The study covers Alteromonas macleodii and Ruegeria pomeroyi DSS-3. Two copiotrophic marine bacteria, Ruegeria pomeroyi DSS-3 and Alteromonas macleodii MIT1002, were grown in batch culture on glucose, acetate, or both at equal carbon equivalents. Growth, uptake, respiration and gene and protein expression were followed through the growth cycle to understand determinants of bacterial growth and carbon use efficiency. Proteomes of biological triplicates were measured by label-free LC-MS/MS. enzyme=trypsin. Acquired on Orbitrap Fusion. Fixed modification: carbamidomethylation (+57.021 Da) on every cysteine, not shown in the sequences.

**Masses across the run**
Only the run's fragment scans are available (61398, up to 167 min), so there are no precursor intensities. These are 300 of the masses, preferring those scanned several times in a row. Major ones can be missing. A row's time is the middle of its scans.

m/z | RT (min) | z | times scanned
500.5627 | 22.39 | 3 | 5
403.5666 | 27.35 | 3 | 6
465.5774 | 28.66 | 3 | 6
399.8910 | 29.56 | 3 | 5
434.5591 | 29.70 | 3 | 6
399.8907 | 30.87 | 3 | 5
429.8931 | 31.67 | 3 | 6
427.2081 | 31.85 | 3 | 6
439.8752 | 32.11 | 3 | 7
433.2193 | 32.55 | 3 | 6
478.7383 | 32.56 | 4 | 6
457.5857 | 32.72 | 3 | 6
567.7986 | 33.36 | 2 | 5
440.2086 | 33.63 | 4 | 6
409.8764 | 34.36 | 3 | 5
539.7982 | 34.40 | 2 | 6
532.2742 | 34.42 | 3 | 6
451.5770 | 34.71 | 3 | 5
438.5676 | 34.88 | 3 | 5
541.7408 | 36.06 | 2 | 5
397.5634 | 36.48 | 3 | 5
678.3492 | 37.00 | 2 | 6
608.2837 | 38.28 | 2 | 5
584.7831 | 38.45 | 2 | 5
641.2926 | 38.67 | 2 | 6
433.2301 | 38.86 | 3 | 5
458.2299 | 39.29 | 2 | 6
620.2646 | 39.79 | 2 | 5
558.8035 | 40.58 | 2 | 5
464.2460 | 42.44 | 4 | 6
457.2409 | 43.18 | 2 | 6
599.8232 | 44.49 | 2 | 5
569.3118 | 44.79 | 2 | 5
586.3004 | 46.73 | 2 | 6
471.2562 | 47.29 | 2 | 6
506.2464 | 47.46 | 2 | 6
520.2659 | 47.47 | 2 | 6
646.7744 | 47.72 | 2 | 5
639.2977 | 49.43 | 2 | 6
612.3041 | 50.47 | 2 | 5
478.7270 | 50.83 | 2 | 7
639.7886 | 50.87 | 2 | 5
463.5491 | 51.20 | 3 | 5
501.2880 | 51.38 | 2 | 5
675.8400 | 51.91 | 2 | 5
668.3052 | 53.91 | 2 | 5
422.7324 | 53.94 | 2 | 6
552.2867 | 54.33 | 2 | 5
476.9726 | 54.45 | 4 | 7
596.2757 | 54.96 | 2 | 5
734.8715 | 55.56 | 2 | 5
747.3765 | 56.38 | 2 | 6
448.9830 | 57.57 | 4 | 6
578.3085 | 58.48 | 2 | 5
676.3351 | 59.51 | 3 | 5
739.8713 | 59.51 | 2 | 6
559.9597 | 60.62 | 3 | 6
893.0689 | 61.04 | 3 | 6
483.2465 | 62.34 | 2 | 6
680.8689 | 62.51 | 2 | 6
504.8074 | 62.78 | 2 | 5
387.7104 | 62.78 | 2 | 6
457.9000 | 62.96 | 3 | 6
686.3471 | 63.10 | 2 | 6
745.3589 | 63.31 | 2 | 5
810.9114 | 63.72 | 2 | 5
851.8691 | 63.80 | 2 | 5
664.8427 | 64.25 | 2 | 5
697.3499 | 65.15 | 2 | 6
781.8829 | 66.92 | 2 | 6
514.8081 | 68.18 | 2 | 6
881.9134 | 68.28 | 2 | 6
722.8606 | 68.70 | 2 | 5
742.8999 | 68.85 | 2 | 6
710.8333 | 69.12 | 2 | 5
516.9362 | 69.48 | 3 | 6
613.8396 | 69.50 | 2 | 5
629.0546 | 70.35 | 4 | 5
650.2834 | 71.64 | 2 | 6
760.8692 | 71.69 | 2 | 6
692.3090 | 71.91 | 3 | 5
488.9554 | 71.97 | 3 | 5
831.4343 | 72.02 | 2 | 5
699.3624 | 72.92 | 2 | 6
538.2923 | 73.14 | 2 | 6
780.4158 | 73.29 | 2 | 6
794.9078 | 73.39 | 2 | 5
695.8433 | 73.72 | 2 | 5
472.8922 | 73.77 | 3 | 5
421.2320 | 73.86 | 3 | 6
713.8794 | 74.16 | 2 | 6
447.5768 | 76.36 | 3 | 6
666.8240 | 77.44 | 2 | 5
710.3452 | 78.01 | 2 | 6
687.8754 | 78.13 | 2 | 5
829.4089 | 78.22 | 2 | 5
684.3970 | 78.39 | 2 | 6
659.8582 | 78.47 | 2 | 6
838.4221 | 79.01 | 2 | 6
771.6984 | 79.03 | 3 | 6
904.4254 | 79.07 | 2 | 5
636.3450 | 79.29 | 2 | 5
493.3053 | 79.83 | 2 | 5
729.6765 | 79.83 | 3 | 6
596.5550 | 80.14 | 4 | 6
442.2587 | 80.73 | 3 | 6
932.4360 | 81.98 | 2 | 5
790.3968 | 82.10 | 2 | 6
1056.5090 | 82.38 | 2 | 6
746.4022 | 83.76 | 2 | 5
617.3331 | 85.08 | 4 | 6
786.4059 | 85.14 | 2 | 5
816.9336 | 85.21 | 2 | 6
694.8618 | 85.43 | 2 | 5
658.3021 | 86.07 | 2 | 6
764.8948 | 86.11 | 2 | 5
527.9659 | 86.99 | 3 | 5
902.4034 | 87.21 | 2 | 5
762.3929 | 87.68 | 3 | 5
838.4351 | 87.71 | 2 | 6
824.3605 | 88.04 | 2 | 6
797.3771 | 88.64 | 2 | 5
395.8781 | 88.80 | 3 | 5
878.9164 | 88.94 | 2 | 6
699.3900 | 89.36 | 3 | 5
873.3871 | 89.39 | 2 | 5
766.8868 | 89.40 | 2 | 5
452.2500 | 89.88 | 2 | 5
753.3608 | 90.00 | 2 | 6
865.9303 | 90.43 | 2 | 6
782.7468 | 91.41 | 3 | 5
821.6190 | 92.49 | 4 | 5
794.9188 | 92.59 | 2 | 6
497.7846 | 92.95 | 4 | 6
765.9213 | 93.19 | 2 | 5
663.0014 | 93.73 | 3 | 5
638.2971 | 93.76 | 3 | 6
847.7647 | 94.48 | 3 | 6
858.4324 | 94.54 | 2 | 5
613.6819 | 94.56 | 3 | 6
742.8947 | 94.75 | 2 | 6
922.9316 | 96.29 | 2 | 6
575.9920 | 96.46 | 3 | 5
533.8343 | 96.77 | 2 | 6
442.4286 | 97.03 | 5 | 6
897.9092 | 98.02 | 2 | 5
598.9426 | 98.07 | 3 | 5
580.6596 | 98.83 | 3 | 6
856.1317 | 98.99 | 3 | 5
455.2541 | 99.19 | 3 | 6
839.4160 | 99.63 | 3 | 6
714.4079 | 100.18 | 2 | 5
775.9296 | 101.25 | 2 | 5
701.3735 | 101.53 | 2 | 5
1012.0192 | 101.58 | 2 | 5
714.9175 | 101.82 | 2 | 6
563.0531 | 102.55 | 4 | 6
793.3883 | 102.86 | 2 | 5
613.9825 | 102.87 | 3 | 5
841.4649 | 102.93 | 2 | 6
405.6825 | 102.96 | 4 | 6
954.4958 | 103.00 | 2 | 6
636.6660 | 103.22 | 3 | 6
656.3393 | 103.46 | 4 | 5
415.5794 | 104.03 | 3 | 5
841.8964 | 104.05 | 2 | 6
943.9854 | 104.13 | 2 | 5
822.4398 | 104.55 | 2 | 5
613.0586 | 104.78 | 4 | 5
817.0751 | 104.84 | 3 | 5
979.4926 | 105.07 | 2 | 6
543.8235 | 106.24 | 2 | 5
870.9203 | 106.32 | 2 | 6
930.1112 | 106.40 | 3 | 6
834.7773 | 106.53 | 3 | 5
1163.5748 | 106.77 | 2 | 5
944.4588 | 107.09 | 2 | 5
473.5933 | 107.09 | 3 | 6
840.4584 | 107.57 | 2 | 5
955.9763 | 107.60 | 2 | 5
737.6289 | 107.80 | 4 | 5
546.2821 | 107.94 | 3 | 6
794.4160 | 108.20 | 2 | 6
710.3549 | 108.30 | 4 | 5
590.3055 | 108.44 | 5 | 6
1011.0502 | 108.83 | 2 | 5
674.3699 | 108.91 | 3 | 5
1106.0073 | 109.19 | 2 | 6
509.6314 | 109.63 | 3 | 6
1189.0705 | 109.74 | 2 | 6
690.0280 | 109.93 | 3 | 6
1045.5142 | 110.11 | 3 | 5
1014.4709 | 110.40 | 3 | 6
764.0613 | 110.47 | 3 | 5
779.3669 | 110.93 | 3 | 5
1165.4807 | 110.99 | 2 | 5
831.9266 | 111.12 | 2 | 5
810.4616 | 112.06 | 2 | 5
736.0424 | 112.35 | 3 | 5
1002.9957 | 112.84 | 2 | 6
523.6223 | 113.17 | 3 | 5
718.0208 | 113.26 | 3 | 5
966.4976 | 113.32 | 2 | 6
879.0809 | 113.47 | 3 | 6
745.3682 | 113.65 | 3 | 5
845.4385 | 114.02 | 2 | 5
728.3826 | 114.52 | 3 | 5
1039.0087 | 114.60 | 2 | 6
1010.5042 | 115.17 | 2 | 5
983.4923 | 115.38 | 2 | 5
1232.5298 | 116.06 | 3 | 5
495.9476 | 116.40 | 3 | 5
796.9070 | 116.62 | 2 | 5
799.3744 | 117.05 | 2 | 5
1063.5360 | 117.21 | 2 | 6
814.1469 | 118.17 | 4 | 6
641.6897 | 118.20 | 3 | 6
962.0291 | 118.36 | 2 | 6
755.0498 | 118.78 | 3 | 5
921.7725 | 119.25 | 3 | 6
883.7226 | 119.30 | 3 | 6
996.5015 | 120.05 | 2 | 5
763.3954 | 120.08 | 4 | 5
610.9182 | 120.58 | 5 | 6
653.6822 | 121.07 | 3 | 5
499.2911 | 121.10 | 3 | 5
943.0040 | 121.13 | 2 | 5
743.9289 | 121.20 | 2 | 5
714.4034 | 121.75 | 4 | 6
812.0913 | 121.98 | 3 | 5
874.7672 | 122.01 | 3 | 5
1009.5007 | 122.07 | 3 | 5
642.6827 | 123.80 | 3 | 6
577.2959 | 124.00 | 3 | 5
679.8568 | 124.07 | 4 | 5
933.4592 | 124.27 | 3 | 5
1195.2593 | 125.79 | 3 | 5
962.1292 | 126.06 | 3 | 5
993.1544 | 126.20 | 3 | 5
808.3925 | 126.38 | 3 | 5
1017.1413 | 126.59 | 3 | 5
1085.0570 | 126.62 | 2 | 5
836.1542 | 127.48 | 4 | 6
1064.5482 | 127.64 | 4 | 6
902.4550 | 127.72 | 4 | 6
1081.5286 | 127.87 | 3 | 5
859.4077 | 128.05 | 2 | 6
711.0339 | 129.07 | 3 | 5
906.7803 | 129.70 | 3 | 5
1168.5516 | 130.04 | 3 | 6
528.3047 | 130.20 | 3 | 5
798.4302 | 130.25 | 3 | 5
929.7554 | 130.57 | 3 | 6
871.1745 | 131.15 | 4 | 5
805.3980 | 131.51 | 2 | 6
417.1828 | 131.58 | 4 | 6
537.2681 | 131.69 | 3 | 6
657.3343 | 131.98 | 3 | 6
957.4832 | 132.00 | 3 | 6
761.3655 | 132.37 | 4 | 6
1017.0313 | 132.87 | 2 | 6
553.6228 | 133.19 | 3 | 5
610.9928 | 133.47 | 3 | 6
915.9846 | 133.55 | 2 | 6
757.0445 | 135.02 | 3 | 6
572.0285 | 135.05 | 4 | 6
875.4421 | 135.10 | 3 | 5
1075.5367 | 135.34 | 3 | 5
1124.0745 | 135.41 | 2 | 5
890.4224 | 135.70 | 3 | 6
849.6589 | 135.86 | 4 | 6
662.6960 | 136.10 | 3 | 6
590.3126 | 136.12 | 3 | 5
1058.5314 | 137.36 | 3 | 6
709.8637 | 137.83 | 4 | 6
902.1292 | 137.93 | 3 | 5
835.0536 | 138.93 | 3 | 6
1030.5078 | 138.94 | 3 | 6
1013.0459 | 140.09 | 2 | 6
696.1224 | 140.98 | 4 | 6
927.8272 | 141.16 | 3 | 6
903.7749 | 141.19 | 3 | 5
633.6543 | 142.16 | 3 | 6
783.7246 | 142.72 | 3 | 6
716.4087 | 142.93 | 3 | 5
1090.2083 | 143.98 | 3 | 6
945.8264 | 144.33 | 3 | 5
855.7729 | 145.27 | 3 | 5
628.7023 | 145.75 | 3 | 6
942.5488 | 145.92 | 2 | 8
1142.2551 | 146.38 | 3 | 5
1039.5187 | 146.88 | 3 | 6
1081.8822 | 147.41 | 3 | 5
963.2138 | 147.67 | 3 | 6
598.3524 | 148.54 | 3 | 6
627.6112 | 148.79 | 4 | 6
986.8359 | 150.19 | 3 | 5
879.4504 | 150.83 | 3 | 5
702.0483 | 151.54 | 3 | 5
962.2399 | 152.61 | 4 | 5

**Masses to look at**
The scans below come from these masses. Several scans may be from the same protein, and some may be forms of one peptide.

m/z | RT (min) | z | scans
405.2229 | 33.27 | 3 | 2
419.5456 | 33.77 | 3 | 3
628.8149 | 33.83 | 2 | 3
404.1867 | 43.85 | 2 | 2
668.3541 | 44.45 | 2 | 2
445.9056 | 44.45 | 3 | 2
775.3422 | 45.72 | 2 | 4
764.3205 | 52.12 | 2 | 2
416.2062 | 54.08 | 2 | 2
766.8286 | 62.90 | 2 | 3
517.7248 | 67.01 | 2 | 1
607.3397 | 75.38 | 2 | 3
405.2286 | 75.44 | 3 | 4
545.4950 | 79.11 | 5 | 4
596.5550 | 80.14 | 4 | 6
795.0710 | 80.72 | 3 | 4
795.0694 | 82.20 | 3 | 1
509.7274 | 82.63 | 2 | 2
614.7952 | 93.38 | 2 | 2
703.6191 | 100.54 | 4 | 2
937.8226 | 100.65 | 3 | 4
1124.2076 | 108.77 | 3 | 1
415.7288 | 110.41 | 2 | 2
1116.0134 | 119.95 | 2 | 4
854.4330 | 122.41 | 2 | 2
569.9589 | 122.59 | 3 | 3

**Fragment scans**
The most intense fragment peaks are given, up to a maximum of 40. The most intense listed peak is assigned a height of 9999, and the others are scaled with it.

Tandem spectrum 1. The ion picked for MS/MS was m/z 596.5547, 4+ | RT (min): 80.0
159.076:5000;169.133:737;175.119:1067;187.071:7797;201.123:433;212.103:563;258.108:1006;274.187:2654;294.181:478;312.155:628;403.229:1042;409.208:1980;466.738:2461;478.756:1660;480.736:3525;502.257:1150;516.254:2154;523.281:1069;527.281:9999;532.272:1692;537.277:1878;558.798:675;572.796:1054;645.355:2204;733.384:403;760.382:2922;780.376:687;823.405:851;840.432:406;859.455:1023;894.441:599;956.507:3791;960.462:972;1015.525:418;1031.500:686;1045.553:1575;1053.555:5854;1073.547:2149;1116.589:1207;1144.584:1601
Shortlist:
  GEAPNTERPGAHLPPVDLEEVR, high
From: Pyruvate carboxylase (pyc, Q5LU87)
Peak identities:
mz,ion
159.076,a2
175.119,y1
187.071,b2
212.103,internal PN
258.108,b3
274.187,y2
294.181,internal PPV
312.155,internal PVD
403.229,y3
409.208,internal PPVD
478.756,y8 2+
527.281,y9 2+
532.272,y4
645.355,y5
760.382,y6
859.455,y7
956.507,y8
1053.555,y9

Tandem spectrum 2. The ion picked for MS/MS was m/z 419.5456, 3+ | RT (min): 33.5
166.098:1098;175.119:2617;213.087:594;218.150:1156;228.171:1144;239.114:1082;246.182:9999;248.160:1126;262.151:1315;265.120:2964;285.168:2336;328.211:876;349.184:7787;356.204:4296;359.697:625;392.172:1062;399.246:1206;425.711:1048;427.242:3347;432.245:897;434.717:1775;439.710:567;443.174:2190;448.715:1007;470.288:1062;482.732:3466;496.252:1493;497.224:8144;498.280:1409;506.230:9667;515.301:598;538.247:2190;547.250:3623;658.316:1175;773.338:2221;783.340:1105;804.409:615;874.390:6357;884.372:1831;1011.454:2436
Shortlist:
  HTDRDTGLDVK, fairly high
From: Pyruvate carboxylase (pyc, Q5LU87)
Peak identities:
mz,ion
228.171,y2-H2O
239.114,b2
246.182,y2
392.172,b7 2+
439.710,b8-H2O 2+
448.715,b8 2+
497.224,b9-H2O 2+
506.230,b9 2+
547.250,b10-NH3 2+
783.340,b7
1011.454,b9

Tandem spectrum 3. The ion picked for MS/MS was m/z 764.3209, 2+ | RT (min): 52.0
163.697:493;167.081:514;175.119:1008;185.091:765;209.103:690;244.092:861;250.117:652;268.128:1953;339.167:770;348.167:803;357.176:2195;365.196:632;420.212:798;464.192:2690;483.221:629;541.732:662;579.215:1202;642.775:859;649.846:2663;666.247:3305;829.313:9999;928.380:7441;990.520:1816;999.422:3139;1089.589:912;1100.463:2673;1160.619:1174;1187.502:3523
Shortlist:
  GDAPSTAVYSDCER, high
From: DUF1643 domain-containing protein (SPO3838, Q5LLT3)
Peak identities:
mz,ion
167.081,internal PS-H2O
175.119,y1
185.091,internal PS
244.092,b3
357.176,internal APST
464.192,y3
541.732,y9-H2O 2+
579.215,y4
642.775,y11 2+
666.247,y5
829.313,y6
928.380,y7
999.422,y8
1100.463,y9
1187.502,y10

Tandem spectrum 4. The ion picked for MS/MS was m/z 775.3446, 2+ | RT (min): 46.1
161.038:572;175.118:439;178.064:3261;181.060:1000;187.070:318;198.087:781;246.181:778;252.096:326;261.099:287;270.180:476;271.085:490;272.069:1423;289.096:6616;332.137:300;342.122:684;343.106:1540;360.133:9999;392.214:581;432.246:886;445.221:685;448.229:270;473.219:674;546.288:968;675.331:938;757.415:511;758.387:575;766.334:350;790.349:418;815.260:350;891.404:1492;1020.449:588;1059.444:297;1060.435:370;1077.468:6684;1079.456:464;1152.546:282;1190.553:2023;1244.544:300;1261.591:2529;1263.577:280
Shortlist:
  CQAIGETDENGEVK, high
From: Pyruvate carboxylase (pyc, Q5LU87)
Peak identities:
mz,ion
187.070,internal GE
246.181,y2
261.099,a2
271.085,b2-H2O
272.069,b2-NH3
289.096,b2
332.137,a3
342.122,b3-H2O
343.106,b3-NH3
360.133,b3
432.246,y4
445.221,a4
473.219,b4
546.288,y5
675.331,y6
766.334,parent-H2O 2+
891.404,y8
1020.449,y9
1060.435,y10-NH3
1077.468,y10
1190.553,y11
1261.591,y12

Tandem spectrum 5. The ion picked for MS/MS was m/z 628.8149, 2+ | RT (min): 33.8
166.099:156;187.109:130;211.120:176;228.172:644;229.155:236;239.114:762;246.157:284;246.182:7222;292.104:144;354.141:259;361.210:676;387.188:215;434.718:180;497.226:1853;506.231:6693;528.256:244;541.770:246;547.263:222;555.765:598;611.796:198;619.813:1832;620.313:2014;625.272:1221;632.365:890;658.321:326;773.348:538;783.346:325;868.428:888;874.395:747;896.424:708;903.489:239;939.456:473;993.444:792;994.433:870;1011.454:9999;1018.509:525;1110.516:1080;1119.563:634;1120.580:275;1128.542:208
Same neutral mass as scan 2, in a different charge state and at about the same time. The peaks in common include scan 2's b2, b7, b9, b9 2+ and y2.
Shortlist:
  HTDRDTGLDVK, high
From: Pyruvate carboxylase (pyc, Q5LU87)
Peak identities:
mz,ion
211.120,a2
228.172,y2-H2O
229.155,y2-NH3
239.114,b2
246.182,y2
354.141,b3
361.210,y3
387.188,internal DTGL
497.226,b9-H2O 2+
506.231,b9 2+
555.765,b10 2+
619.813,parent-H2O 2+
620.313,parent-H2O 2+ 13C
625.272,b5
632.365,y6
783.346,b7
868.428,a8
896.424,b8
903.489,y8
993.444,b9-H2O
994.433,b9-NH3
1011.454,b9
1110.516,b10
1119.563,y10

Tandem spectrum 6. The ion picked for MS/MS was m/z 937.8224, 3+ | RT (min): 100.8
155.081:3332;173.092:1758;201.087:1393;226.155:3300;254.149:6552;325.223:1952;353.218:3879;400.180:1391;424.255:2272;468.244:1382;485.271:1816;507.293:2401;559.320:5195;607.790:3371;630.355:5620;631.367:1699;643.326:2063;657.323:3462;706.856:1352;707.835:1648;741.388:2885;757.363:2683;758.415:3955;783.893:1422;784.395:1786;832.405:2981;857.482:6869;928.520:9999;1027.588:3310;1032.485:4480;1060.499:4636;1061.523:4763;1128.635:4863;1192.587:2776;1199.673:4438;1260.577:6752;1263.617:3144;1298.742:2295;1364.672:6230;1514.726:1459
Shortlist:
  AEPGNANHLGAPMPGVVATVAVQAGQQVK, fairly high
From: Pyruvate carboxylase (pyc, Q5LU87)
Peak identities:
mz,ion
155.081,internal PG
173.092,a2
201.087,b2
254.149,internal PGV
353.218,internal PGVV
424.255,internal PGVVA
485.271,y4-NH3
559.320,y5
630.355,y6
707.835,b15 2+
741.388,y7-NH3
757.363,b16 2+
758.415,y7
857.482,y8
928.520,y9
1027.588,y10
1032.485,b11
1128.635,y11
1199.673,y12
1260.577,b13
1298.742,y13

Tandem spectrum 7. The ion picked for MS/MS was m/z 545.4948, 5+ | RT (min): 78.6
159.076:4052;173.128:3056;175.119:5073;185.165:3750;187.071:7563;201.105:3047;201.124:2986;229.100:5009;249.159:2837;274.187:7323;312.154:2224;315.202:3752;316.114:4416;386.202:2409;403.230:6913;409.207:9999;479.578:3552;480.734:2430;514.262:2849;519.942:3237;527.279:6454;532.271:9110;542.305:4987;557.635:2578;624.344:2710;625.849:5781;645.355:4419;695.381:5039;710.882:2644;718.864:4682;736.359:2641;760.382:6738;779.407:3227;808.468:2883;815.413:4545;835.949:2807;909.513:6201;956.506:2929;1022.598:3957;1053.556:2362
Compared with scan 1, this peptide measures about 340.25 Da heavier. Shared peaks include that scan's y2, y3, y4, y5, y6, y8, y9 and y9 2+.
Shortlist:
  VLKGEAPNTERPGAHLPPVDLEEVR, fairly high
From: Pyruvate carboxylase (pyc, Q5LU87)
Peak identities:
mz,ion
159.076,internal GE-CO
175.119,y1
185.165,a2
187.071,internal GE
274.187,y2
312.154,internal PVD
386.202,y3-NH3
403.230,y3
409.207,internal PPVD
514.262,y4-H2O
519.942,b15 3+
527.279,y9 2+
532.271,y4
557.635,b16 3+
645.355,y5
710.882,b14 2+
760.382,y6
779.407,b15 2+
835.949,b16 2+
956.506,y8
1053.556,y9

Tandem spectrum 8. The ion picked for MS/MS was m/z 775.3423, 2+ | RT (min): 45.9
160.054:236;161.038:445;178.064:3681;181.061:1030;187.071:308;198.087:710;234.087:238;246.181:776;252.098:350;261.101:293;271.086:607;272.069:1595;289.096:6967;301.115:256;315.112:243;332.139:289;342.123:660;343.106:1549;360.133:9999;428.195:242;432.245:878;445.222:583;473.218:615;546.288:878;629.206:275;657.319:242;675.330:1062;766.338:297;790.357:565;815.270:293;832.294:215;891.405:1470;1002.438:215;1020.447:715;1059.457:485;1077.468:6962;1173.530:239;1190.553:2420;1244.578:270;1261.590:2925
The same precursor as scan 4 and at about the same time. The peaks in common include that scan's y4, y5, y6, y8, y9, y10, y11 and y12.
Shortlist:
  CQAIGETDENGEVK, high
From: Pyruvate carboxylase (pyc, Q5LU87)
Peak identities:
mz,ion
187.071,internal GE
246.181,y2
261.101,a2
271.086,b2-H2O
272.069,b2-NH3
289.096,b2
301.115,internal ENG
332.139,a3
342.123,b3-H2O
343.106,b3-NH3
360.133,b3
432.245,y4
445.222,a4
473.218,b4
546.288,y5
657.319,y6-H2O
675.330,y6
766.338,parent-H2O 2+
790.357,y7
891.405,y8
1002.438,y9-H2O
1020.447,y9
1059.457,y10-H2O
1077.468,y10
1173.530,y11-NH3
1190.553,y11
1261.590,y12

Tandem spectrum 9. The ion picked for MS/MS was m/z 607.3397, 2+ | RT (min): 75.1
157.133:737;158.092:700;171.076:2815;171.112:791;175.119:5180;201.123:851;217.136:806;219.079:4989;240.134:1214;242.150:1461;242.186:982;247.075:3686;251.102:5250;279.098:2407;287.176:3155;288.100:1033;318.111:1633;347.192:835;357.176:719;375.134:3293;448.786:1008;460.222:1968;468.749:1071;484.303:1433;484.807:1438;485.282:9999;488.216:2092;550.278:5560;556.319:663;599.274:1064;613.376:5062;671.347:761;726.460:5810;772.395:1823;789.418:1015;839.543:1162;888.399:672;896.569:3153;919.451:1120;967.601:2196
Shortlist:
  DMAGLLKPAAAR, high
From: Pyruvate carboxylase (pyc, Q5LU87)
Peak identities:
mz,ion
158.092,y1-NH3
171.112,internal GL
175.119,y1
219.079,a2
240.134,internal PAA
242.150,internal AGL
242.186,internal LK
247.075,b2
318.111,b3
375.134,b4
448.786,y9 2+
460.222,a5
484.303,y10 2+
484.807,y10 2+ 13C
485.282,y5
488.216,b5
613.376,y6
726.460,y7
839.543,y8
896.569,y9
967.601,y10

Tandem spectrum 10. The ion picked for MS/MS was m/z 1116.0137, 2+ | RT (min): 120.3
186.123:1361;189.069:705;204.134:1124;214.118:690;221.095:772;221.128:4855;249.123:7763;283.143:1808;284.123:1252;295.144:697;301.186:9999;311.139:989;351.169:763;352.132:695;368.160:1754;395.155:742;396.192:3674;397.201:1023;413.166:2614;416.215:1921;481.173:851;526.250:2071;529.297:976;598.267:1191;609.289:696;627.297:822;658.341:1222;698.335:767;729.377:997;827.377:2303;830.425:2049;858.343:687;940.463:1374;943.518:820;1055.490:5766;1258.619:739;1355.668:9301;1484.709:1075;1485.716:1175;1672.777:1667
Shortlist:
  TFFYGMEPGEEITAEIDPGK, high
From: Pyruvate carboxylase (pyc, Q5LU87)
Peak identities:
mz,ion
186.123,y2-H2O
189.069,internal GM
204.134,y2
221.128,a2
249.123,b2
283.143,internal FY-CO
284.123,internal EPG
295.144,internal FF
301.186,y3
311.139,internal FY
352.132,internal YGM
368.160,internal FYG
396.192,b3
413.166,internal EPGE
416.215,y4
481.173,internal YGME
526.250,internal PGEEI
529.297,y5
598.267,b5-H2O
627.297,internal PGEEIT
658.341,y6
729.377,y7
830.425,y8
858.343,b7-H2O
1258.619,y12
1355.668,y13
1484.709,y14
1485.716,y14 13C
1672.777,y16

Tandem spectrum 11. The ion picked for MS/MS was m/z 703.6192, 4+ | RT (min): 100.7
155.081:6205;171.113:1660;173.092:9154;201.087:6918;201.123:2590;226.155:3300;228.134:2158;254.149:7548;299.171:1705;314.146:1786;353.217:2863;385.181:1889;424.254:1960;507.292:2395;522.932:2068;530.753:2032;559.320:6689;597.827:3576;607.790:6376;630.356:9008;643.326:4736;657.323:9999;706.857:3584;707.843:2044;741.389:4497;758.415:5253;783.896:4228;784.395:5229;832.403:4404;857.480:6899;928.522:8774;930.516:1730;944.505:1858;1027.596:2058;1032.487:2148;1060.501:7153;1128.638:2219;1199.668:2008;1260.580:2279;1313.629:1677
Same neutral mass as scan 6, in a different charge state and at about the same time. Recurring here: that scan's y5, y6, y7, y8, y9, y10, y11 and y12.
Shortlist:
  AEPGNANHLGAPMPGVVATVAVQAGQQVK, fairly high
From: Pyruvate carboxylase (pyc, Q5LU87)
Peak identities:
mz,ion
155.081,internal PG
171.113,internal LG
173.092,a2
201.087,b2
201.123,internal TV
228.134,internal VQ
254.149,internal PGV
299.171,internal AVQ
314.146,internal GQQ
353.217,internal PGVV
385.181,internal QAGQ
424.254,internal PGVVA
559.320,y5
630.356,y6
741.389,y7-NH3
758.415,y7
857.480,y8
928.522,y9
1027.596,y10
1032.487,b11
1128.638,y11
1199.668,y12
1260.580,b13

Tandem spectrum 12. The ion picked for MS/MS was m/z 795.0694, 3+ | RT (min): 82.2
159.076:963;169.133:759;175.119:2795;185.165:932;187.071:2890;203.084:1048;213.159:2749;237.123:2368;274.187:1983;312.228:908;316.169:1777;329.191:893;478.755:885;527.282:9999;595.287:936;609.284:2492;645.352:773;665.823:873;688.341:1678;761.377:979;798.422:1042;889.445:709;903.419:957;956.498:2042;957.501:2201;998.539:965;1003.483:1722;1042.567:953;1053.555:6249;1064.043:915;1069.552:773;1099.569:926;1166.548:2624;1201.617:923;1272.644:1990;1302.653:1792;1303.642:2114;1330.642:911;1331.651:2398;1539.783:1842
The same neutral mass as scan 1, at another charge, but 2 min later. Recurring here: that scan's b2, y1, y2, y5, y8, y8 2+, y9 and y9 2+.
Shortlist:
  GEAPNTERPGAHLPPVDLEEVR, fairly high
From: Pyruvate carboxylase (pyc, Q5LU87)
Peak identities:
mz,ion
159.076,a2
175.119,y1
187.071,b2
274.187,y2
478.755,y8 2+
527.282,y9 2+
609.284,b12 2+
645.352,y5
665.823,b13 2+
956.498,y8
957.501,y8 13C
1053.555,y9
1302.653,a13
1330.642,b13
Further peaks fit a co-eluting peptide: VLVIYNQEASGIER, 2+, precursor 795.93. Ions: b2 213.159, b3 312.228, y7 761.377, y9 1003.483, y10 1166.548

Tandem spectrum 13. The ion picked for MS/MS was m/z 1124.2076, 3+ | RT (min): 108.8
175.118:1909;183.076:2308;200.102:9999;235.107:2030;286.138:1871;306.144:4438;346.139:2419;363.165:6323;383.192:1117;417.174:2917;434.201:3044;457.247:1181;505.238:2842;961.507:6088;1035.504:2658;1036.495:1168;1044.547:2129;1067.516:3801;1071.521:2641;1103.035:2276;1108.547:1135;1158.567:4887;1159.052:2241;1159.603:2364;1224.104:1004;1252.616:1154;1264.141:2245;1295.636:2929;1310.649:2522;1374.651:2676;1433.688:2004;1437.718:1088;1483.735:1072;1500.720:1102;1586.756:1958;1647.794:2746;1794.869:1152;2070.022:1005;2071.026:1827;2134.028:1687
Shortlist:
  AQYAAFESGLQAPASEVYLHEM(ox)PGGQFTNLK, fairly high
From: Pyruvate carboxylase (pyc, Q5LU87)
Peak identities:
mz,ion
183.076,b2-NH3
200.102,b2
235.107,internal YA
306.144,internal YAA
346.139,b3-NH3
363.165,b3
417.174,b4-NH3
434.201,b4
505.238,b5
961.507,y9
1044.547,y10-CH4SO
1067.516,b20 2+
1103.035,y20 2+
1108.547,y10
1158.567,y21-NH3 2+
1295.636,y24 2+
1310.649,y12-CH4SO
1374.651,y12
1433.688,y26 2+
2070.022,y19-CH4SO
2071.026,y19-CH4SO 13C
2134.028,b20

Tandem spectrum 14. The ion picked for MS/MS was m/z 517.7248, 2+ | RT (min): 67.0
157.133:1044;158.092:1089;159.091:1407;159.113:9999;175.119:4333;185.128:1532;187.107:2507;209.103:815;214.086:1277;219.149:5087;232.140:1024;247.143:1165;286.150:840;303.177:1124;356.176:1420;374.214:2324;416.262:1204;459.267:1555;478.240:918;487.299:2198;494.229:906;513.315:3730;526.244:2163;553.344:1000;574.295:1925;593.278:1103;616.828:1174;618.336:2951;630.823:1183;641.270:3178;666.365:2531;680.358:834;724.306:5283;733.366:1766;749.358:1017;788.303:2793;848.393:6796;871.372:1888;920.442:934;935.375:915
Shortlist:
  VFM(ox)DYMGR, high
From: Pyruvate carboxylase (pyc, Q5LU87)
Peak identities:
mz,ion
158.092,y1-NH3
175.119,y1
219.149,a2
232.140,y2
247.143,b2
526.244,y4
641.270,y5
724.306,y6-CH4SO
788.303,y6
871.372,y7-CH4SO
935.375,y7
Further peaks fit a co-eluting peptide: SVDDMIAGAR, 2+, precursor 517.75. Ions: b2 187.107, y3 303.177, y4 374.214, y5 487.299, y6 618.336, y7 733.366, y8 848.393

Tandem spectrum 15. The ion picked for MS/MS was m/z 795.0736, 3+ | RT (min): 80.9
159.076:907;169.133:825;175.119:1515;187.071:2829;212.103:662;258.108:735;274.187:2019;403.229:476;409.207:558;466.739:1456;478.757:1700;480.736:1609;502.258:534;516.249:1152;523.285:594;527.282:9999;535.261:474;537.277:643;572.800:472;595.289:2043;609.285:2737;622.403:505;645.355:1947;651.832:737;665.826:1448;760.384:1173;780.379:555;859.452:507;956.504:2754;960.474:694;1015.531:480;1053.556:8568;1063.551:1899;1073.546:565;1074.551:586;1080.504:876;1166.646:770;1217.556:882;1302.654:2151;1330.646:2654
Same neutral mass as scan 1, in a different charge state. Recurring here: that scan's y3, y5, y6, y7, y8, y8 2+, y9 and y9 2+.
Shortlist:
  GEAPNTERPGAHLPPVDLEEVR, high
From: Pyruvate carboxylase (pyc, Q5LU87)
Peak identities:
mz,ion
159.076,a2
175.119,y1
187.071,b2
212.103,internal PN
258.108,b3
274.187,y2
403.229,y3
409.207,internal PPVD
478.757,y8 2+
527.282,y9 2+
609.285,b12 2+
645.355,y5
665.826,b13 2+
760.384,y6
859.452,y7
956.504,y8
1053.556,y9
1063.551,y19 2+
1080.504,b11
1166.646,y10
1217.556,b12
1302.654,a13
1330.646,b13

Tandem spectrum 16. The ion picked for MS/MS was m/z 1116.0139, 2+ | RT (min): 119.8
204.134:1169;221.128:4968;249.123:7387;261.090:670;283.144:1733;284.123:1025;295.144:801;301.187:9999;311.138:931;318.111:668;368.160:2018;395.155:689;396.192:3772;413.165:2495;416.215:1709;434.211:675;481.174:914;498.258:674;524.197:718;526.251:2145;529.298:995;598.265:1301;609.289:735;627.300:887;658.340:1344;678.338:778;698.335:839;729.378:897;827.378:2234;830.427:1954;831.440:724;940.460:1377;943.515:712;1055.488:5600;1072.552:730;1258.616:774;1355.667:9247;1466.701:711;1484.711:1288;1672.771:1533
Same precursor as scan 10. The peaks in common include scan 10's y5, y6, y7, y8, y12, y13, y14 and y16.
Shortlist:
  TFFYGMEPGEEITAEIDPGK, high
From: Pyruvate carboxylase (pyc, Q5LU87)
Peak identities:
mz,ion
204.134,y2
221.128,a2
249.123,b2
261.090,internal ME
283.144,internal FY-CO
284.123,internal EPG
295.144,internal FF
301.187,y3
311.138,internal FY
318.111,internal GME
368.160,internal FYG
396.192,b3
413.165,internal EPGE
416.215,y4
481.174,internal YGME
526.251,internal PGEEI
529.298,y5
598.265,b5-H2O
627.300,internal PGEEIT
658.340,y6
678.338,y13 2+
729.378,y7
830.427,y8
943.515,y9
1072.552,y10
1258.616,y12
1355.667,y13
1466.701,y14-H2O
1484.711,y14
1672.771,y16

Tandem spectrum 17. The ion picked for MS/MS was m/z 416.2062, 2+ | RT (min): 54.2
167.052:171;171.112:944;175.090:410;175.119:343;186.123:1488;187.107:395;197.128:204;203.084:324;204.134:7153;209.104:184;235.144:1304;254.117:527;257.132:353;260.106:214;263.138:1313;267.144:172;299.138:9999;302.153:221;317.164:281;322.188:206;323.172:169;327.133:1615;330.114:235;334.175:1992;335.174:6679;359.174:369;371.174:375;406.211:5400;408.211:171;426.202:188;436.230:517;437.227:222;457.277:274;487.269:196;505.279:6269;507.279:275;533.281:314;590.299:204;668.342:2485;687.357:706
Shortlist:
  YYVAMGK, high
From: Pyruvate carboxylase (pyc, Q5LU87)
Peak identities:
mz,ion
171.112,internal VA
175.090,internal AM-CO
186.123,y2-H2O
187.107,y2-NH3
203.084,internal AM
204.134,y2
235.144,internal YV-CO
260.106,internal AMG
263.138,internal YV
299.138,a2
302.153,internal VAM
317.164,y3-H2O
327.133,b2
334.175,internal YVA
335.174,y3
359.174,internal VAMG
406.211,y4
426.202,b3
505.279,y5
668.342,y6

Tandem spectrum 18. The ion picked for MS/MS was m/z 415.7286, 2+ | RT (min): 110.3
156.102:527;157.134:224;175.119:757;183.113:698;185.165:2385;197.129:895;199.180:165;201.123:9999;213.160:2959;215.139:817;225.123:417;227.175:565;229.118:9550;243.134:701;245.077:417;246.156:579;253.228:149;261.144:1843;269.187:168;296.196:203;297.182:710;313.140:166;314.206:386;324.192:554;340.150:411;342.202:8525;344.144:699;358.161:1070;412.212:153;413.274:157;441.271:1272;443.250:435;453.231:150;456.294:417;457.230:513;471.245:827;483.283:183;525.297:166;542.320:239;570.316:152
Shortlist:
  DLLVELE, fairly high
From: Pyruvate carboxylase (pyc, Q5LU87)
Peak identities:
mz,ion
185.165,internal LV-CO
199.180,internal LL-CO
201.123,a2
213.160,internal LV
227.175,internal LL
229.118,b2
243.134,y2-H2O
261.144,y2
314.206,a3
324.192,b3-H2O
342.202,b3
413.274,a4
441.271,b4
471.245,y4-H2O
542.320,a5
570.316,b5

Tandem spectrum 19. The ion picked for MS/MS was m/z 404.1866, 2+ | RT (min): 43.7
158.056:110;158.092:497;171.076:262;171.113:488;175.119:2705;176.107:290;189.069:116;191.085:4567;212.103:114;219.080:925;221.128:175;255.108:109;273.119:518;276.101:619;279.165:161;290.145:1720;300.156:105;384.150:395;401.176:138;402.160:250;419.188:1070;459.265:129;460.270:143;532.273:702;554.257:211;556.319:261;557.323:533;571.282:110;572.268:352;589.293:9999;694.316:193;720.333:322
Shortlist:
  SMGLEDR, high
From: Pyruvate carboxylase (pyc, Q5LU87)
Peak identities:
mz,ion
158.092,y1-NH3
171.113,internal GL
175.119,y1
189.069,internal MG
191.085,a2
219.080,b2
273.119,y2-NH3
276.101,b3
290.145,y2
300.156,internal GLE
401.176,y3-H2O
402.160,y3-NH3
419.188,y3
532.273,y4
571.282,y5-H2O
572.268,y5-NH3
589.293,y5
720.333,y6

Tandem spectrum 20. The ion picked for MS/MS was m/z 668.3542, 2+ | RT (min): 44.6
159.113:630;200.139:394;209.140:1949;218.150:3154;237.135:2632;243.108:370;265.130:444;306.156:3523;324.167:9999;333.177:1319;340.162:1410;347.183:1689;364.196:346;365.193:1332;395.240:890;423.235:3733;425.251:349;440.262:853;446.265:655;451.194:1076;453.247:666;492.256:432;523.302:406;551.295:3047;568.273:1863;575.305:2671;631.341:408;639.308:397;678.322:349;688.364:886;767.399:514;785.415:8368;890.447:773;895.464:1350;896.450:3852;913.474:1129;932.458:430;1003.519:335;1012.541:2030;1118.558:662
Shortlist:
  SVHVQPGGQIDAK, high
From: Pyruvate carboxylase (pyc, Q5LU87)
Peak identities:
mz,ion
159.113,a2
200.139,y2-H2O
209.140,internal VH-CO
218.150,y2
237.135,internal VH
243.108,internal GGQ
306.156,b3-H2O
324.167,b3
333.177,y3
340.162,internal QPGG
365.193,internal HVQ
395.240,a4
423.235,b4
446.265,y4
453.247,internal PGGQI
523.302,a5
551.295,b5
568.273,internal PGGQID
575.305,y11 2+
631.341,y6
688.364,y7
767.399,y8-H2O
785.415,y8
890.447,b9
895.464,y9-H2O
896.450,y9-NH3
913.474,y9
1012.541,y10
1118.558,b11

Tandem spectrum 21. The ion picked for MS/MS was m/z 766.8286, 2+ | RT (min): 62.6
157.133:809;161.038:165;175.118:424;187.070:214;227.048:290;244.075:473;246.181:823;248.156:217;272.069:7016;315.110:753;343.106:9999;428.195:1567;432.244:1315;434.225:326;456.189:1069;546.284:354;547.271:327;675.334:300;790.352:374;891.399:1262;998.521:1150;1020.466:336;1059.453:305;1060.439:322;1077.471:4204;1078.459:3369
Relative to scan 8, this peptide measures about 17.03 Da lighter. Shared peaks include scan 8's y2, y4, y5, y6, y7, y8, y9 and y10. Moved by the same mass: scan 8's b2 to 272.069, b3 to 343.106, b4 to 456.189.
Shortlist:
  CQ(-nh3)AIGETDENGEVK, medium
From: Pyruvate carboxylase (pyc, Q5LU87), if the peptide is right
Peak identities:
mz,ion
187.070,internal GE
244.075,a2
246.181,y2
272.069,b2
315.110,a3
343.106,b3
428.195,a4
432.244,y4
456.189,b4
546.284,y5
675.334,y6
790.352,y7
891.399,y8
1020.466,y9
1059.453,y10-H2O
1060.439,y10-NH3
1077.471,y10

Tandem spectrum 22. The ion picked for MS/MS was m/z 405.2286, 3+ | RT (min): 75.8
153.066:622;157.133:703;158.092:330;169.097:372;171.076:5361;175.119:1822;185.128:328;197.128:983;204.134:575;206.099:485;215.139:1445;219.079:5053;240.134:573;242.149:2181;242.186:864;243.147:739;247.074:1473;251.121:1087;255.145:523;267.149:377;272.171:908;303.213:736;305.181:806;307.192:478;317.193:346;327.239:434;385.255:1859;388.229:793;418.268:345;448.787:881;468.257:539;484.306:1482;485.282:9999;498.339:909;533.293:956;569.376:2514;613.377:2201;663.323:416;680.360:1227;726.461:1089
Same neutral mass as scan 9, in a different charge state. Recurring here: scan 9's b2, y1, y5, y6, y7, y9 2+ and y10 2+.
Shortlist:
  DMAGLLKPAAAR, high
From: Pyruvate carboxylase (pyc, Q5LU87)
Peak identities:
mz,ion
158.092,y1-NH3
169.097,internal PA
175.119,y1
219.079,a2
240.134,internal PAA
242.149,internal AGL
242.186,internal LK
243.147,y5 2+
247.074,b2
307.192,y6 2+
317.193,y3
388.229,y4
448.787,y9 2+
468.257,y5-NH3
484.306,y10 2+
485.282,y5
613.377,y6
726.461,y7
Further peaks fit a co-eluting peptide: MFDLTGK, 2+, precursor 406.20. Ions: y2 204.134, y3 305.181, y4 418.268, y5 533.293, y6 680.360

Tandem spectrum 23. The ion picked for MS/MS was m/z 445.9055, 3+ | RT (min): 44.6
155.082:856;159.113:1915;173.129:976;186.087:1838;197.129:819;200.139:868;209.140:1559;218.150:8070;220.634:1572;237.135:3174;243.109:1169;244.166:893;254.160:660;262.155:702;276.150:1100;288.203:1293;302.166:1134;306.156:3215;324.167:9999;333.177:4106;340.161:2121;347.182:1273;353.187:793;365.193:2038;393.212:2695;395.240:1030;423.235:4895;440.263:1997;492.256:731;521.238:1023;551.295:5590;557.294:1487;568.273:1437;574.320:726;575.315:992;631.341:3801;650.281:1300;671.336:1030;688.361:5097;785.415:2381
The same neutral mass as scan 20, at another charge and at about the same time. The peaks in common include scan 20's b3, b4, b5, y2, y3, y6, y7 and y8.
Shortlist:
  SVHVQPGGQIDAK, high
From: Pyruvate carboxylase (pyc, Q5LU87)
Peak identities:
mz,ion
155.082,internal PG
159.113,a2
186.087,internal GQ
200.139,y2-H2O
209.140,internal VH-CO
218.150,y2
237.135,internal VH
243.109,internal GGQ
276.150,b5 2+
306.156,b3-H2O
324.167,b3
333.177,y3
340.161,internal QPGG
353.187,b7 2+
365.193,internal HVQ
393.212,y8 2+
395.240,a4
423.235,b4
551.295,b5
557.294,y5-NH3
568.273,internal PGGQID
574.320,y5
631.341,y6
671.336,y7-NH3
688.361,y7
785.415,y8

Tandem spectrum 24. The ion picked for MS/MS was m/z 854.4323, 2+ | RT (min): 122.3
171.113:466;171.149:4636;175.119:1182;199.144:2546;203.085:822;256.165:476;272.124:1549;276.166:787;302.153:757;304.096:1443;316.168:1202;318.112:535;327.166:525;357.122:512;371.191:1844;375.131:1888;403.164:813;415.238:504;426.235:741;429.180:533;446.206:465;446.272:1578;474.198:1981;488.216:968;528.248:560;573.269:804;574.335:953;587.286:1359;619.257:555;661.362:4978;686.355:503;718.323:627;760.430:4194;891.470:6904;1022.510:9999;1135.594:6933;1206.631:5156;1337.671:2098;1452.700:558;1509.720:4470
Shortlist:
  VVGDMALMMVSQGLTR, high
From: Pyruvate carboxylase (pyc, Q5LU87)
Peak identities:
mz,ion
171.113,internal GL
171.149,a2
175.119,y1
199.144,b2
203.085,internal MA
256.165,b3
272.124,internal VGD
276.166,y2
304.096,internal GDM
316.168,internal MAL
318.112,internal DMA
371.191,b4
375.131,internal GDMA
403.164,internal VGDM
446.206,internal MVSQ
446.272,y4
573.269,b6
574.335,y5
661.362,y6
686.355,b7
760.430,y7
891.470,y8
1022.510,y9
1135.594,y10
1206.631,y11
1337.671,y12
1452.700,y13
1509.720,y14

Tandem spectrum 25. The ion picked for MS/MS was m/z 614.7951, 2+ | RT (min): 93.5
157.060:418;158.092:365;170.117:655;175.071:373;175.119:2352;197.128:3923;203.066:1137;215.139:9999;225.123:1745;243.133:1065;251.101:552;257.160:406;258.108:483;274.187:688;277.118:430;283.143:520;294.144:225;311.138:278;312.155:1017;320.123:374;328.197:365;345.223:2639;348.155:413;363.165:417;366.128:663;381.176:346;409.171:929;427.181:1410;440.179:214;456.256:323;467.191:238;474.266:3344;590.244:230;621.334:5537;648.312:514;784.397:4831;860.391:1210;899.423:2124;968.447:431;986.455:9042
Shortlist:
  EISDYFEAVR, high
From: Pyruvate carboxylase (pyc, Q5LU87)
Peak identities:
mz,ion
158.092,y1-NH3
175.071,internal SD-CO
175.119,y1
203.066,internal SD
215.139,a2
225.123,b2-H2O
243.133,b2
257.160,y2-NH3
274.187,y2
277.118,internal FE
283.143,internal YF-CO
311.138,internal YF
312.155,b3-H2O
328.197,y3-NH3
345.223,y3
348.155,internal FEA
366.128,internal SDY
427.181,b4-H2O
440.179,internal YFE
456.256,y4-H2O
474.266,y4
590.244,b5-H2O
621.334,y5
784.397,y6
899.423,y7
968.447,y8-H2O
986.455,y8

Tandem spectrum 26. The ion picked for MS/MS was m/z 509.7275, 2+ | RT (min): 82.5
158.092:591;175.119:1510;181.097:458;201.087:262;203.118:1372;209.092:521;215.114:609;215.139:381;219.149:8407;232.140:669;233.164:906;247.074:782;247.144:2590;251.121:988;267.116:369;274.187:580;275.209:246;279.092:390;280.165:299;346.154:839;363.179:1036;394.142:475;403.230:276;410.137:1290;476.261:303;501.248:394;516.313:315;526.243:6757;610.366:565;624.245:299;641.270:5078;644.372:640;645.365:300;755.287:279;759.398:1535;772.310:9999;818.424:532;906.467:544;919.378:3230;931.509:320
Against scan 14, the neutral mass is about 15.99 Da lighter. The peaks in common include scan 14's b2, y1, y2, y4 and y5. Moved by the same mass: scan 14's y6 to 772.310, y7 to 919.378.
Shortlist:
  VFMDYMGR, high
From: Pyruvate carboxylase (pyc, Q5LU87)
Peak identities:
mz,ion
158.092,y1-NH3
175.119,y1
215.114,y2-NH3
219.149,a2
232.140,y2
247.074,internal MD
247.144,b2
346.154,y3-NH3
363.179,y3
394.142,internal FMD
410.137,internal MDY
526.243,y4
624.245,y5-NH3
641.270,y5
755.287,y6-NH3
772.310,y6
919.378,y7

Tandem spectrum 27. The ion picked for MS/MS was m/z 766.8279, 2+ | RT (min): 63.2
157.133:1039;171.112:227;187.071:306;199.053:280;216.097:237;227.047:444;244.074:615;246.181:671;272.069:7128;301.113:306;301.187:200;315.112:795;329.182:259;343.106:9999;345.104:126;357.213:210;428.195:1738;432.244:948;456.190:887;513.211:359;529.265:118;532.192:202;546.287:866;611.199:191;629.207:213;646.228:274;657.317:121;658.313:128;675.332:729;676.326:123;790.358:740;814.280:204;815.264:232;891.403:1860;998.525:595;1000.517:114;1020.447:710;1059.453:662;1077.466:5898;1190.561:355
Against scan 8, this peptide measures about 17.03 Da lighter. Recurring here: that scan's y4, y5, y6, y7, y8, y9, y10 and y11. Shifted by that mass: scan 8's b2 to 272.069, b3 to 343.106, b4 to 456.190.
Shortlist:
  CQ(-nh3)AIGETDENGEVK, medium
From: Pyruvate carboxylase (pyc, Q5LU87), if the peptide is right
Peak identities:
mz,ion
171.112,internal IG
187.071,internal GE
244.074,a2
246.181,y2
272.069,b2
301.113,internal ENG
315.112,a3
343.106,b3
357.213,y3-H2O
428.195,a4
432.244,y4
456.190,b4
513.211,b5
529.265,y5-NH3
546.287,y5
657.317,y6-H2O
675.332,y6
790.358,y7
891.403,y8
1020.447,y9
1059.453,y10-H2O
1077.466,y10
1190.561,y11

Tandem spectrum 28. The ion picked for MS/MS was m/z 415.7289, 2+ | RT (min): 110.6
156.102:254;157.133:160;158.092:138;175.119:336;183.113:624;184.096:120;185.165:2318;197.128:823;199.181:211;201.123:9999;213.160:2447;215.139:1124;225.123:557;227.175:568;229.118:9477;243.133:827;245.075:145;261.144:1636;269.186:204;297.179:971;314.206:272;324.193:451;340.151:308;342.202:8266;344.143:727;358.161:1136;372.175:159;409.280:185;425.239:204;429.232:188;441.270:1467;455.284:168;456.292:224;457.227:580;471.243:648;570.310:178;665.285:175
Same precursor as scan 18 and at about the same time. The peaks in common include that scan's b2, b3, b4, b5 and y2.
Shortlist:
  DLLVELE, high
From: Pyruvate carboxylase (pyc, Q5LU87)
Peak identities:
mz,ion
185.165,internal LV-CO
199.181,internal LL-CO
201.123,a2
213.160,internal LV
227.175,internal LL
229.118,b2
243.133,y2-H2O
261.144,y2
314.206,a3
324.193,b3-H2O
342.202,b3
372.175,y3-H2O
441.270,b4
455.284,internal LLVE
471.243,y4-H2O
570.310,b5

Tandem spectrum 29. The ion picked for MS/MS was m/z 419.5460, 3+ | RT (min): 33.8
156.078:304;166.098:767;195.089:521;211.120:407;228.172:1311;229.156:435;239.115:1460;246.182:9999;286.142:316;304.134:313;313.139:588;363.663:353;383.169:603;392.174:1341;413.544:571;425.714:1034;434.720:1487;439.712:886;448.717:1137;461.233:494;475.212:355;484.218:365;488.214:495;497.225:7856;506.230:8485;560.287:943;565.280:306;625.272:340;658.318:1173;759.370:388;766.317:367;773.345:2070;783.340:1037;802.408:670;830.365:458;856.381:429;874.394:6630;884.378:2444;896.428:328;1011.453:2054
The same neutral mass as scan 5, at another charge and at about the same time. Recurring here: scan 5's b2, b5, b7, b8, b9, b9 2+ and y2.
Shortlist:
  HTDRDTGLDVK, high
From: Pyruvate carboxylase (pyc, Q5LU87)
Peak identities:
mz,ion
211.120,a2
228.172,y2-H2O
229.156,y2-NH3
239.115,b2
246.182,y2
286.142,internal GLD
304.134,b5-H2O 2+
313.139,b5 2+
363.663,b6 2+
383.169,b7-H2O 2+
392.174,b7 2+
413.544,parent-H2O 3+
439.712,b8-H2O 2+
448.717,b8 2+
488.214,internal TDRD
497.225,b9-H2O 2+
506.230,b9 2+
560.287,y10 2+
625.272,b5
766.317,b7-NH3
783.340,b7
896.428,b8
1011.453,b9

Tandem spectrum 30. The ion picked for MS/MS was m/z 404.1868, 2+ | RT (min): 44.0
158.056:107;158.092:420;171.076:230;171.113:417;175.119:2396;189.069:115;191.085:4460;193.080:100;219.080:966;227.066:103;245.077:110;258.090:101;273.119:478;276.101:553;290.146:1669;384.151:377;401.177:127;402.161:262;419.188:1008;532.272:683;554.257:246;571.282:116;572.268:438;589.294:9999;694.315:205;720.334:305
The same precursor as scan 19 and at about the same time. Recurring here: that scan's b2, b3, y1, y2, y3, y4, y5 and y6.
Shortlist:
  SMGLEDR, high
From: Pyruvate carboxylase (pyc, Q5LU87)
Peak identities:
mz,ion
158.092,y1-NH3
171.113,internal GL
175.119,y1
189.069,internal MG
191.085,a2
219.080,b2
227.066,internal ED-H2O
245.077,internal ED
258.090,b3-H2O
273.119,y2-NH3
276.101,b3
290.146,y2
401.177,y3-H2O
402.161,y3-NH3
419.188,y3
532.272,y4
571.282,y5-H2O
572.268,y5-NH3
589.294,y5
720.334,y6

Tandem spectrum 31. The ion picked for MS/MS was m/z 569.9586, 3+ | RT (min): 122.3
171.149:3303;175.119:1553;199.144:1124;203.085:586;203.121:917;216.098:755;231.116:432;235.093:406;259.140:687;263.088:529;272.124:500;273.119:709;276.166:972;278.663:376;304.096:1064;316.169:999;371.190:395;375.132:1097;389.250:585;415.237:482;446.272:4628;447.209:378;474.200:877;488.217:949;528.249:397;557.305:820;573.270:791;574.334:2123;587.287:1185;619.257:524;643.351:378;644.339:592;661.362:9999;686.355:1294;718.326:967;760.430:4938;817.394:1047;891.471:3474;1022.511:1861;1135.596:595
The same neutral mass as scan 24, in a different charge state and at about the same time. Recurring here: scan 24's y2, y4, y5, y6, y7, y8, y9 and y10.
Shortlist:
  VVGDMALMMVSQGLTR, high
From: Pyruvate carboxylase (pyc, Q5LU87)
Peak identities:
mz,ion
171.149,a2
175.119,y1
199.144,b2
203.085,internal MA
203.121,internal MV-CO
216.098,internal SQ
231.116,internal MV
235.093,internal MM-CO
259.140,y2-NH3
263.088,internal MM
272.124,internal VGD
273.119,internal SQG
276.166,y2
278.663,y5-H2O 2+
304.096,internal GDM
316.169,internal MAL
371.190,b4
375.132,internal GDMA
389.250,y3
446.272,y4
447.209,internal MALM
557.305,y5-NH3
573.270,b6
574.334,y5
643.351,y6-H2O
644.339,y6-NH3
661.362,y6
686.355,b7
760.430,y7
817.394,b8
891.471,y8
1022.511,y9
1135.596,y10

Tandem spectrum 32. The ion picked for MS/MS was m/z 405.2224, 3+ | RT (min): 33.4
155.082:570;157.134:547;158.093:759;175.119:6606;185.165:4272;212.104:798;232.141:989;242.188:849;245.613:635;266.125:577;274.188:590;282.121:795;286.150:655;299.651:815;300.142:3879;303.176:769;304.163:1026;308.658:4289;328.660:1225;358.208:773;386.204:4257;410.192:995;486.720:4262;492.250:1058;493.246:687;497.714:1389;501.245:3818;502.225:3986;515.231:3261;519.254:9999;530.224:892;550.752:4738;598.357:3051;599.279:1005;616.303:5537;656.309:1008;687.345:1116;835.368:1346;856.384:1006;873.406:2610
Shortlist:
  VLKGEAPNTER, high
From: Pyruvate carboxylase (pyc, Q5LU87)
Peak identities:
mz,ion
158.093,y1-NH3
175.119,y1
185.165,a2
212.104,internal PN
242.188,internal LK
286.150,y2-H2O
299.651,y5-H2O 2+
300.142,y5-NH3 2+
304.163,y2
308.658,y5 2+
386.204,internal KGEA
492.250,y9-H2O 2+
501.245,y4-H2O
502.225,y4-NH3
519.254,y4
598.357,b6
599.279,y5-NH3
616.303,y5
687.345,y6
856.384,y8-NH3
873.406,y8

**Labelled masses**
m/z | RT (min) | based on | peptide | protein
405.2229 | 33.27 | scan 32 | VLKGEAPNTER | pyc
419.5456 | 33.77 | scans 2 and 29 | HTDRDTGLDVK | pyc
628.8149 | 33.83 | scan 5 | HTDRDTGLDVK | pyc
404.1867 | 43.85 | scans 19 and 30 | SMGLEDR | pyc
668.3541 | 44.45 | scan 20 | SVHVQPGGQIDAK | pyc
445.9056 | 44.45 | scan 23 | SVHVQPGGQIDAK | pyc
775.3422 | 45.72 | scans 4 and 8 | CQAIGETDENGEVK | pyc
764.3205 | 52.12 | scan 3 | GDAPSTAVYSDCER | DUF1643 domain-containing protein (Q5LLT3)
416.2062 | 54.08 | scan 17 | YYVAMGK | pyc
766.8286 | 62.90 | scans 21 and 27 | CQ(-nh3)AIGETDENGEVK (uncertain) | pyc, if the peptide is right
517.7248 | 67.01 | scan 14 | VFM(ox)DYMGR | pyc
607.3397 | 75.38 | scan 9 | DMAGLLKPAAAR | pyc
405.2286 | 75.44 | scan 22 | DMAGLLKPAAAR | pyc
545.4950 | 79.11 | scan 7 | VLKGEAPNTERPGAHLPPVDLEEVR | pyc
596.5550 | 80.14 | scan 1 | GEAPNTERPGAHLPPVDLEEVR | pyc
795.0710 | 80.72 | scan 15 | GEAPNTERPGAHLPPVDLEEVR | pyc
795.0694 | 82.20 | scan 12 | GEAPNTERPGAHLPPVDLEEVR | pyc
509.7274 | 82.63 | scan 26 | VFMDYMGR | pyc
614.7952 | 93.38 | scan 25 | EISDYFEAVR | pyc
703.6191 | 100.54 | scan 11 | AEPGNANHLGAPMPGVVATVAVQAGQQVK | pyc
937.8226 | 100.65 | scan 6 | AEPGNANHLGAPMPGVVATVAVQAGQQVK | pyc
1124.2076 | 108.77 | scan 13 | AQYAAFESGLQAPASEVYLHEM(ox)PGGQFTNLK | pyc
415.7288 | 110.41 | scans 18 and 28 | DLLVELE | pyc
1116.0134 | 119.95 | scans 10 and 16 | TFFYGMEPGEEITAEIDPGK | pyc
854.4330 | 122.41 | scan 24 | VVGDMALMMVSQGLTR | pyc
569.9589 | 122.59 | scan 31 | VVGDMALMMVSQGLTR | pyc

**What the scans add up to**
- Scans 1, 2, 4, 5, 6, 7, 8, 9, 10, 11, 12, 13, 14, 15, 16, 17, 18, 19, 20, 22, 23, 24, 25, 26, 28, 29, 30, 31 and 32: 16 peptides of Pyruvate carboxylase (pyc, Q5LU87). These scans cover residues 691-697, 711-722, 787-797, 801-841, 846-852, 879-894, 933-957, 983-990, 1004-1023, 1029-1042, 1071-1099 and 1126-1145 of its 1145 residues. Scans 21 and 27 may belong here too.